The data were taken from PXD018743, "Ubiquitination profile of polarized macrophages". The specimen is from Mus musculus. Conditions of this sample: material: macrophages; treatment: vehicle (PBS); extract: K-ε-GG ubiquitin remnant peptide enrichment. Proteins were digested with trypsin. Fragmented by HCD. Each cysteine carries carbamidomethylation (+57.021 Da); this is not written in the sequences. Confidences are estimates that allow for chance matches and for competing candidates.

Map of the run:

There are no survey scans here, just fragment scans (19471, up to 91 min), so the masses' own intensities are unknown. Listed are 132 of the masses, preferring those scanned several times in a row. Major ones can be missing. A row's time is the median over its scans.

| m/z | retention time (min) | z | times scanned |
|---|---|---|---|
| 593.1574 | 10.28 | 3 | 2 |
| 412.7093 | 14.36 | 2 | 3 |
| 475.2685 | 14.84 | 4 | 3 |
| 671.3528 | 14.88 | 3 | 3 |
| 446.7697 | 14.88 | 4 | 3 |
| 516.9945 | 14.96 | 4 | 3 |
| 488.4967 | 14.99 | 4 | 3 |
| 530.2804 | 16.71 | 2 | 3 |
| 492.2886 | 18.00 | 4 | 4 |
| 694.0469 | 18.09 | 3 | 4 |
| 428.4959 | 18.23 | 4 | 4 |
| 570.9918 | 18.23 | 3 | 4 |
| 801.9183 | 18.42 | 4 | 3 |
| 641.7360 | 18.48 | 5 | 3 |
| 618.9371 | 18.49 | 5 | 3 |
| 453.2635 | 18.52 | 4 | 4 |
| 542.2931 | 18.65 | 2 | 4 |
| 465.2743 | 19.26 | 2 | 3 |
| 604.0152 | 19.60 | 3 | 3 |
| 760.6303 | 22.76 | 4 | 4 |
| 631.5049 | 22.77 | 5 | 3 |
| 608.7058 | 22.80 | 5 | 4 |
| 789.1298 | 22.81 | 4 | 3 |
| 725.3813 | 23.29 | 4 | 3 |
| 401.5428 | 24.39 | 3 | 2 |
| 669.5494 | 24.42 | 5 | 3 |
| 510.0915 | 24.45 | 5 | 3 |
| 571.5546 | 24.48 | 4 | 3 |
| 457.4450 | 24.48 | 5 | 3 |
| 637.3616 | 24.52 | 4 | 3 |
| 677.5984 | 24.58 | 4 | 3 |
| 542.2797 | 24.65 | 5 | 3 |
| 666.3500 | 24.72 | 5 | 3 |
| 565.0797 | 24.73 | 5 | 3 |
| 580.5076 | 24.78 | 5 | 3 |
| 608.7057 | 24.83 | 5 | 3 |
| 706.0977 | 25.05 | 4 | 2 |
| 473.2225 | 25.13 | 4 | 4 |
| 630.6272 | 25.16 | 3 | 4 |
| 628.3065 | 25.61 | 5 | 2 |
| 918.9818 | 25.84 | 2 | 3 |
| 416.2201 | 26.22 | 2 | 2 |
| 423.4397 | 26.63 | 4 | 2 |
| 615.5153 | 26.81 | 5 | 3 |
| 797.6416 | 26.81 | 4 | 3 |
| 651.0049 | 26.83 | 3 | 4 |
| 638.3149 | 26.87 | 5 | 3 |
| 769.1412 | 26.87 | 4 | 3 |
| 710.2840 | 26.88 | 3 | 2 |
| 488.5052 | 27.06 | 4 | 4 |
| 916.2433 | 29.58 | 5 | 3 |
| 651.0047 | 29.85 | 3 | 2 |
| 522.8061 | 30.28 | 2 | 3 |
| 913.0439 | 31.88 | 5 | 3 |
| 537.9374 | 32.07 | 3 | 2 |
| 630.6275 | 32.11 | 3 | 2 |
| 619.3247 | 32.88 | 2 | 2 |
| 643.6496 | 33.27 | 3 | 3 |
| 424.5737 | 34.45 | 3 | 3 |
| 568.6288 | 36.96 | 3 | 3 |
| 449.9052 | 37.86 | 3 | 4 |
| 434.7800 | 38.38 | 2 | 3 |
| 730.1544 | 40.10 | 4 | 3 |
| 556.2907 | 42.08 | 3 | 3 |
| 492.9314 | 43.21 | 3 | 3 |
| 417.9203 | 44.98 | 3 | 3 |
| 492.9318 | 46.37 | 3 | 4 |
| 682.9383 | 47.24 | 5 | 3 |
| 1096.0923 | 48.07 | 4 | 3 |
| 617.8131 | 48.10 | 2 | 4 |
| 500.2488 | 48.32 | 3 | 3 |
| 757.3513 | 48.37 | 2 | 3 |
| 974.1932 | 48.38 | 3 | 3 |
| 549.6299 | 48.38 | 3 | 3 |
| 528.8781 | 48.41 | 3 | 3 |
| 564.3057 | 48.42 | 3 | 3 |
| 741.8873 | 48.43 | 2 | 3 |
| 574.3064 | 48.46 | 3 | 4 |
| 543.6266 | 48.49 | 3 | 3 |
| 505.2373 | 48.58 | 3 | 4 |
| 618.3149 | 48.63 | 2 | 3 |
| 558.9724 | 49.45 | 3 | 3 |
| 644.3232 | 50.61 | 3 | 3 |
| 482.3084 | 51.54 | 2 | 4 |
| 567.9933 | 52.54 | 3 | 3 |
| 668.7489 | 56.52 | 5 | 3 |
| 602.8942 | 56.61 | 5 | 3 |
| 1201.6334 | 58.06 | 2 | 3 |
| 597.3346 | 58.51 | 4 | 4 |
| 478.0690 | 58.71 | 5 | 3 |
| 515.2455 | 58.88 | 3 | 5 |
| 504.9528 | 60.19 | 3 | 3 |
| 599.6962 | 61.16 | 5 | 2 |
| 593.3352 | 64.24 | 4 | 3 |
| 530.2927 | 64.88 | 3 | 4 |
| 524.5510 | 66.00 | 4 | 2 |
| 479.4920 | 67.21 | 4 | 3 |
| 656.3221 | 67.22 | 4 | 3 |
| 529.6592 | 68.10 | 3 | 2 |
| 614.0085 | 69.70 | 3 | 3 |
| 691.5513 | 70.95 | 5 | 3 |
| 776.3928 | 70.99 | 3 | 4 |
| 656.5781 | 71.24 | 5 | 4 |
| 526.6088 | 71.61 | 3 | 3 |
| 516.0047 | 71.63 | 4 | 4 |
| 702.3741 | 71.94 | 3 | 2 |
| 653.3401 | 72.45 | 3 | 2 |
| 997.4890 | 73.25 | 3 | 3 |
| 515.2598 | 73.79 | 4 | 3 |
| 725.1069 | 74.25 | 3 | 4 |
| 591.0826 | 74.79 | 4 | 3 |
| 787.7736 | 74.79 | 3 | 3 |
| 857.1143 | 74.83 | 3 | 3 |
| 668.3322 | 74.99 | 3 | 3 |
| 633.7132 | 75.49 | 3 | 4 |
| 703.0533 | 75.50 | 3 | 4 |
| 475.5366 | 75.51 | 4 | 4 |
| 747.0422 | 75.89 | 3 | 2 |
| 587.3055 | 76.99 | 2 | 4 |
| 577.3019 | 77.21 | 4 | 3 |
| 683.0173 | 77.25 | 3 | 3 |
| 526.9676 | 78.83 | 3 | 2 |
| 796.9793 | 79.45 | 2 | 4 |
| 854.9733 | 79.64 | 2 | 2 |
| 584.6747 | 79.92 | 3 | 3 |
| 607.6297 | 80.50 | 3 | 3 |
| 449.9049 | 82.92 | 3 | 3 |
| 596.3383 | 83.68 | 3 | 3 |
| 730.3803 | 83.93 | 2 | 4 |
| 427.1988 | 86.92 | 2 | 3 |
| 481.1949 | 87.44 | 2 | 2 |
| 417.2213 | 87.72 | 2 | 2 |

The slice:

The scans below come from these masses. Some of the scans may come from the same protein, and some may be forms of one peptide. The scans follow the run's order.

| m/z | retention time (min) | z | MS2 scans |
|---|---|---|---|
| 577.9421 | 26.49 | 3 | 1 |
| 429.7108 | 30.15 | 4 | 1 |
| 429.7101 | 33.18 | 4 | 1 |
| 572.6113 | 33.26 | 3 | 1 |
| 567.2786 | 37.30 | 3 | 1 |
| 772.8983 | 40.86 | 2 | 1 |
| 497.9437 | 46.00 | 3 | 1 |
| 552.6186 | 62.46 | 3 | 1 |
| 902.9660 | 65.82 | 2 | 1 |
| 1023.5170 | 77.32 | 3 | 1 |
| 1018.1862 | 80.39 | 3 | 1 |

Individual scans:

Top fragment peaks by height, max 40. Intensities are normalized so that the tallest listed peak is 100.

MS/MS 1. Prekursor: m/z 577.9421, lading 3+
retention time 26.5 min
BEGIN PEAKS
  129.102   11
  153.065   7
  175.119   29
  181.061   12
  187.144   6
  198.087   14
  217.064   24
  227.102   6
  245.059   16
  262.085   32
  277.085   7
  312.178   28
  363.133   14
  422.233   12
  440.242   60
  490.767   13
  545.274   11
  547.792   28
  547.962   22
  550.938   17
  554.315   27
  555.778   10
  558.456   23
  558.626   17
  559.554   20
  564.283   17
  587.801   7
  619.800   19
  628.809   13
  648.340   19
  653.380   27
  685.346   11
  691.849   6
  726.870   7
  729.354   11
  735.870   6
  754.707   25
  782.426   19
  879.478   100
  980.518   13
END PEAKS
Ion assignments:
175.119	y1 +R
312.178	y2 +H
554.315	y3 +K(gg)
653.380	y4 +V
782.426	y5 +E
879.478	y6 +P
440.242	y6^2
980.518	y7 +T
490.767	y7^2
564.283	y8^2 +M(ox)
628.809	y9^2 +E
685.346	y10^2 +L
735.870	y11^2 +T
262.085	b2 +M(ox)N
363.133	b3 +T
619.800	y9-H2O^2
726.870	y11-H2O^2
198.087	b2-CH4SO
245.059	b2-NH3
227.102	internal PE
277.085	internal EM(ox)
Candidates, best first:
1) M(ox)NTLEM(ox)TPEVK(gg)HR, very high

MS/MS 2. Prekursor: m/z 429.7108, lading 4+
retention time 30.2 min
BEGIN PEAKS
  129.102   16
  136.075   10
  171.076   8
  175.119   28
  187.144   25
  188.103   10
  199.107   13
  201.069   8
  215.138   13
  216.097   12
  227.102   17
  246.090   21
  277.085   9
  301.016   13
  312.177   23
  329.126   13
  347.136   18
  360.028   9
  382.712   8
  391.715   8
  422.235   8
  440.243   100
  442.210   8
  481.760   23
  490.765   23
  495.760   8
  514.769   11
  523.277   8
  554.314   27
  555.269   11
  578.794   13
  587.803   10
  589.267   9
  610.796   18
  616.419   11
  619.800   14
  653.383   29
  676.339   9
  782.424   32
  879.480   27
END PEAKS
Relative to scan 1, this peptide measures about 15.99 Da lighter. Shared peaks include that scan's y1, y2, y3, y4, y5, y6, y6^2 and y7^2. Shifted by that mass: scan 1's b2 to 246.090, b3 to 347.136.
Ion assignments:
175.119	y1 +R
312.177	y2 +H
554.314	y3 +K(gg)
653.383	y4 +V
782.424	y5 +E
391.715	y5^2
879.480	y6 +P
440.243	y6^2
490.765	y7^2 +T
246.090	b2 +MN
347.136	b3 +T
589.267	b5 +LE
382.712	y5-H2O^2
481.760	y7-H2O^2
619.800	y9-H2O^2
676.339	y10-H2O^2
329.126	b3-H2O
442.210	b4-H2O
187.144	internal TL-CO
188.103	internal NT-CO
199.107	internal TP
215.138	internal TL
216.097	internal NT
227.102	internal PE
277.085	internal EM(ox)
Candidates, best first:
1) MNTLEM(ox)TPEVK(gg)HR, very high

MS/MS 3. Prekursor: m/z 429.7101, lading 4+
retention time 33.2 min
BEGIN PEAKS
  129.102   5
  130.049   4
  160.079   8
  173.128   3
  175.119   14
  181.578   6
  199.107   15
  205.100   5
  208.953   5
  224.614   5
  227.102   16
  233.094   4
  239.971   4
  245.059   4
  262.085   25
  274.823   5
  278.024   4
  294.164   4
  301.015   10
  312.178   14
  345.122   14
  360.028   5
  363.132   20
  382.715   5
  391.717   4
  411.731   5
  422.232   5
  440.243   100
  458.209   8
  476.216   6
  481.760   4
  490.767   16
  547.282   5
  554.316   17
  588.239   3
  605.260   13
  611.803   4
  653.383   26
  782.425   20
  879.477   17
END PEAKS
Same precursor as scan 2, but 3 min later. A modification may sit on another residue here, which would move the fragments between the two sites. Recurring here: that scan's y2, y3, y4, y5, y5^2, y6, y6^2 and y7^2.
Ion assignments:
175.119	y1 +R
312.178	y2 +H
554.316	y3 +K(gg)
653.383	y4 +V
782.425	y5 +E
391.717	y5^2
879.477	y6 +P
440.243	y6^2
490.767	y7^2 +T
262.085	b2 +M(ox)N
363.132	b3 +T
476.216	b4 +L
605.260	b5 +E
294.164	y2-H2O
382.715	y5-H2O^2
481.760	y7-H2O^2
547.282	y8-H2O^2
611.803	y9-H2O^2
245.059	b2-NH3
345.122	b3-H2O
458.209	b4-H2O
199.107	internal TP
205.100	internal MT-CO
227.102	internal PE
233.094	internal MT
Candidates, best first:
1) M(ox)NTLEMTPEVK(gg)HR, very high

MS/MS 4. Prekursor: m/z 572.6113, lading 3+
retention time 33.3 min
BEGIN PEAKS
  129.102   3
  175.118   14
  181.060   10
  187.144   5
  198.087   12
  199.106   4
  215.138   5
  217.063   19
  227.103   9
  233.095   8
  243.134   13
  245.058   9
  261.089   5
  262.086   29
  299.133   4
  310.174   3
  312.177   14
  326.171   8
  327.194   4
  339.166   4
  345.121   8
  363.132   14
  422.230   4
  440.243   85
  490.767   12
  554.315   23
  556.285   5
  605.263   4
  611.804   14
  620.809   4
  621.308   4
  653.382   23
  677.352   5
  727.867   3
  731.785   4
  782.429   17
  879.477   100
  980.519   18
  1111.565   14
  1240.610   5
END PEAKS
Same neutral mass as scan 3, at another charge and at about the same time. The peaks in common include scan 3's y1, y2, y3, y4, y5, y6, y6^2 and y7^2.
Ion assignments:
175.118	y1 +R
312.177	y2 +H
554.315	y3 +K(gg)
653.382	y4 +V
327.194	y4^2
782.429	y5 +E
879.477	y6 +P
440.243	y6^2
980.519	y7 +T
490.767	y7^2
1111.565	y8 +M
556.285	y8^2
1240.610	y9 +E
620.809	y9^2
677.352	y10^2 +L
727.867	y11^2 +T
262.086	b2 +M(ox)N
363.132	b3 +T
605.263	b5 +LE
611.804	y9-H2O^2
198.087	b2-CH4SO
245.058	b2-NH3
299.133	b3-CH4SO
345.121	b3-H2O
187.144	internal TL-CO
199.106	internal TP
215.138	internal TL
227.103	internal PE
233.095	internal MT
243.134	internal LE
261.089	internal EM
326.171	internal PEV
621.308	y9^2+i
Candidates, best first:
1) M(ox)NTLEMTPEVK(gg)HR, very high

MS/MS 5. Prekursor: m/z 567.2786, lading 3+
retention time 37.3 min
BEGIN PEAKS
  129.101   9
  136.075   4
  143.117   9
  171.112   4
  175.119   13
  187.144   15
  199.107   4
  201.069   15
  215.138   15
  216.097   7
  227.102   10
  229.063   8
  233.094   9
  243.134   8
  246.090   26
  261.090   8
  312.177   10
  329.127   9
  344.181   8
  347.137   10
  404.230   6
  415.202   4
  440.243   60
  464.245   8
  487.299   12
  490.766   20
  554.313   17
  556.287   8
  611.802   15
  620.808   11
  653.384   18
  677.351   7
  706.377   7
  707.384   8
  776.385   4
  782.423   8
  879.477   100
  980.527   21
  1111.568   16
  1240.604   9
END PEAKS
Against scan 3, the neutral mass is about 16.00 Da lighter. Shared peaks include scan 3's y1, y2, y3, y4, y5, y6, y6^2 and y7^2. Moved by the same mass: scan 3's b2 to 246.090, b3 to 347.137.
Ion assignments:
175.119	y1 +R
312.177	y2 +H
554.313	y3 +K(gg)
653.384	y4 +V
782.423	y5 +E
879.477	y6 +P
440.243	y6^2
980.527	y7 +T
490.766	y7^2
1111.568	y8 +M
556.287	y8^2
1240.604	y9 +E
620.808	y9^2
677.351	y10^2 +L
246.090	b2 +MN
347.137	b3 +T
611.802	y9-H2O^2
776.385	y12-NH3^2
229.063	b2-NH3
329.127	b3-H2O
171.112	internal TP-CO
187.144	internal TL-CO
199.107	internal TP
215.138	internal TL
216.097	internal NT
227.102	internal PE
233.094	internal MT
243.134	internal LE
261.090	internal EM
344.181	internal TLE
Candidates, best first:
1) MNTLEMTPEVK(gg)HR, very high

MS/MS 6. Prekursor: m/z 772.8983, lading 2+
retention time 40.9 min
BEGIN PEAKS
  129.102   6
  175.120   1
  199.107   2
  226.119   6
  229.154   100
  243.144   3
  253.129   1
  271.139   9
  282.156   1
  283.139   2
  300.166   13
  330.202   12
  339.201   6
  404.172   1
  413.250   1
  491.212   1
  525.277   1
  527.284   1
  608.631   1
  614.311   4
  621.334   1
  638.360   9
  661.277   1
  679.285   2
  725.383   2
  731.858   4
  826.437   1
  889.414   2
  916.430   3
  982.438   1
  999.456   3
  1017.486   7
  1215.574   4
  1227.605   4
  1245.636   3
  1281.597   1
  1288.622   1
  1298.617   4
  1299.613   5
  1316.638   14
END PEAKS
Ion assignments:
229.154	y2 +PL
330.202	y3 +T
1245.636	y12
300.166	b2 +GK(gg)
525.277	b4 +PQ
638.360	b5 +I
725.383	b6 +S
826.437	b7 +T
1316.638	b12
527.284	y5-H2O
614.311	y6-H2O
889.414	y9-H2O
1227.605	y12-H2O
282.156	b2-H2O
283.139	b2-NH3
621.334	b5-NH3
1298.617	b12-H2O
1299.613	b12-NH3
199.107	internal TP
226.119	internal PQ
339.201	internal PQI
Candidates, best first:
1) GK(gg)PQISTSSSQTPL, very high

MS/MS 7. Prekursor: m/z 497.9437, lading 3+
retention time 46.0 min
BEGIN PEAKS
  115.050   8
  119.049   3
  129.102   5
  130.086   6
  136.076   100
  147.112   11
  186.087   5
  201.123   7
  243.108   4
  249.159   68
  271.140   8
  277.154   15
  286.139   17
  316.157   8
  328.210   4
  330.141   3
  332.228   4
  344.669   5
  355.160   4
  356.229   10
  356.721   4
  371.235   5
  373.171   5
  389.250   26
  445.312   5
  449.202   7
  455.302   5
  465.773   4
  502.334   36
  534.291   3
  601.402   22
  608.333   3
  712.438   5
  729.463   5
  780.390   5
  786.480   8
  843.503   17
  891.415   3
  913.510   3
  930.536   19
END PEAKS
Ion assignments:
147.112	y1 +K
389.250	y2 +K(gg)
502.334	y3 +L
601.402	y4 +V
729.463	y5 +Q
786.480	y6 +G
843.503	y7 +G
930.536	y8 +S
465.773	y8^2
608.333	y11^2 +GDL
277.154	b2 +YL
449.202	b4 +GD
891.415	b9
129.102	y1-H2O
130.086	y1-NH3
712.438	y5-NH3
356.721	y5-NH3^2
913.510	y8-NH3
249.159	a2
115.050	internal GG
186.087	internal GQ
201.123	internal LS
243.108	internal GGQ
286.139	internal LGD
330.141	internal SGGQ
356.229	internal LK(gg)
373.171	internal GDLS
136.076	Y immonium
Candidates, best first:
1) YLGDLSGGQVLK(gg)K, very high

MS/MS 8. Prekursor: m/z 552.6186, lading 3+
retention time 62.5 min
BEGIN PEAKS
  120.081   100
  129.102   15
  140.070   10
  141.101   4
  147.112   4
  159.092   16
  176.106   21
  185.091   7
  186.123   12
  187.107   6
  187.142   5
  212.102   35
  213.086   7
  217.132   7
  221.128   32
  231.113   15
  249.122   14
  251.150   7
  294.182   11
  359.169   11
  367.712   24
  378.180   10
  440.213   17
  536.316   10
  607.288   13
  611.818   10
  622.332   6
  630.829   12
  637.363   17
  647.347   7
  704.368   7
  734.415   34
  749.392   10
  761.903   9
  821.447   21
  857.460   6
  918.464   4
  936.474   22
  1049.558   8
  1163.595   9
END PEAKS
Ion assignments:
147.112	y1 +K
294.182	y2 +F
536.316	y3 +K(gg)
637.363	y4 +T
734.415	y5 +P
367.712	y5^2
821.447	y6 +S
936.474	y7 +D
1049.558	y8 +I
1163.595	y9 +N
630.829	y10^2 +P
704.368	y11^2 +F
249.122	b2 +FT
607.288	b5 +FPN
129.102	y1-H2O
918.464	y7-H2O
231.113	b2-H2O
378.180	b3-H2O
221.128	a2
185.091	internal SP
212.102	internal PN
359.169	internal FPN
440.213	internal PNID
120.081	F immonium
Candidates, best first:
1) FTFPNIDSPTK(gg)FK, very high

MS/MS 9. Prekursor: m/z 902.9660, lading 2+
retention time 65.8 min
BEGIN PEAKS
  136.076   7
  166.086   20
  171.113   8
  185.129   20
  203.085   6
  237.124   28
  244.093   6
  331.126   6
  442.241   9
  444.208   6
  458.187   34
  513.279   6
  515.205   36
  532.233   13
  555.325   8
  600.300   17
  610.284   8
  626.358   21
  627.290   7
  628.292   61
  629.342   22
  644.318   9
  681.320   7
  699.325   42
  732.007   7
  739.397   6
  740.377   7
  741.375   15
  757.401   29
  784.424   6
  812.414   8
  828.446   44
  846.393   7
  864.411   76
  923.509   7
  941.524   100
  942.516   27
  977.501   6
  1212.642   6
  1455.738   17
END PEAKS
Ion assignments:
166.086	y1 +F
237.124	y2 +A
864.411	y9
977.501	y10 +L
185.129	b2 +IA
555.325	b4 +QK(gg)
626.358	b5 +A
757.401	b6 +M
828.446	b7 +A
941.524	b8 +L
1212.642	b11 +PSS
1455.738	b14 +GEG
846.393	y9-H2O
739.397	b6-H2O
740.377	b6-NH3
923.509	b8-H2O
171.113	internal GL
203.085	internal AM
244.093	internal GEG
331.126	internal SGEG
442.241	internal AQK(gg)
458.187	internal PSSGE
513.279	internal AQK(gg)A
Candidates, best first:
1) IAQK(gg)AMALPSSGEGLAF, very high

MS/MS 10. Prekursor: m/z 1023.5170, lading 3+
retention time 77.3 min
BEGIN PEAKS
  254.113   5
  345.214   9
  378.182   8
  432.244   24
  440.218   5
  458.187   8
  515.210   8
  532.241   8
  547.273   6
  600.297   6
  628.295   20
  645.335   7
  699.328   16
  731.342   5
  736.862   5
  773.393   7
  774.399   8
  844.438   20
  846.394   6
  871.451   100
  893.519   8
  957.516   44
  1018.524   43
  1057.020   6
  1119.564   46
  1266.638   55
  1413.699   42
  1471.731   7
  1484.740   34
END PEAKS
Ion assignments:
345.214	y3 +PTK
432.244	y4 +S
547.273	y5 +D
774.399	y7 +NI
871.451	y8 +P
1018.524	y9 +F
1119.564	y10 +T
1266.638	y11 +F
1413.699	y12 +F
1484.740	y13 +A
773.393	b6
844.438	b7 +A
957.516	b8 +L
1471.731	b14
893.519	b8-CH4SO
699.328	b13-NH3^2
458.187	internal PSSGE
515.210	internal PSSGEG
Candidates, best first:
1) IAQK(gg)AM(ox)ALPSSGEGLAFFTFPNIDSPTK, very high

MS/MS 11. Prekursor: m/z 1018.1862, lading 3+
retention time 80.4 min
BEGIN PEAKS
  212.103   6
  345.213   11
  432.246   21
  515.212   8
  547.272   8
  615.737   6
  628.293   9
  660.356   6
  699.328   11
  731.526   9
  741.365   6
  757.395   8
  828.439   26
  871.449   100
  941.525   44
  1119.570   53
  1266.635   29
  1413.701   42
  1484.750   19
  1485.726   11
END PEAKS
Relative to scan 10, this peptide measures about 15.99 Da lighter. The peaks in common include that scan's y3, y4, y5, y8, y10, y11, y12 and y13. Shifted by that mass: that scan's b6 to 757.395, b7 to 828.439, b8 to 941.525.
Ion assignments:
345.213	y3 +PTK
432.246	y4 +S
547.272	y5 +D
660.356	y6 +I
871.449	y8 +PN
1119.570	y10 +TF
1266.635	y11 +F
1413.701	y12 +F
1484.750	y13 +A
757.395	b6
828.439	b7 +A
941.525	b8 +L
212.103	internal PN
515.212	internal PSSGEG
Candidates, best first:
1) IAQK(gg)AMALPSSGEGLAFFTFPNIDSPTK, high

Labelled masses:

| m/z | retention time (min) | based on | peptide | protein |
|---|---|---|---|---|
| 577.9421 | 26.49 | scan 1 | M(ox)NTLEM(ox)TPEVK(gg)HR | Hmox1 |
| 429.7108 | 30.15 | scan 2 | MNTLEM(ox)TPEVK(gg)HR | Hmox1 |
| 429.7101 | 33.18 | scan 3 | M(ox)NTLEMTPEVK(gg)HR | Hmox1 |
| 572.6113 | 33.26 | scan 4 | M(ox)NTLEMTPEVK(gg)HR | Hmox1 |
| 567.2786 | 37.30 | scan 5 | MNTLEMTPEVK(gg)HR | Hmox1 |
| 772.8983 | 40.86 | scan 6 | GK(gg)PQISTSSSQTPL | Hmox1 |
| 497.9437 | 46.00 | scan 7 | YLGDLSGGQVLK(gg)K | Hmox1 |
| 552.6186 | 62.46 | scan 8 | FTFPNIDSPTK(gg)FK | Hmox1 |
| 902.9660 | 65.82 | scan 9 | IAQK(gg)AMALPSSGEGLAF | Hmox1 |
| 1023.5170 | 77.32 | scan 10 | IAQK(gg)AM(ox)ALPSSGEGLAFFTFPNIDSPTK | Hmox1 |
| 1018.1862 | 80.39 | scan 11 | IAQK(gg)AMALPSSGEGLAFFTFPNIDSPTK | Hmox1 |

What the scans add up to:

- Scans 1, 2, 3, 4, 5, 6, 7, 8, 9, 10 and 11: 6 peptides of Heme oxygenase 1 (Hmox1, P14901). These scans cover residues 137-179, 186-198 and 255-268 of its 289 residues.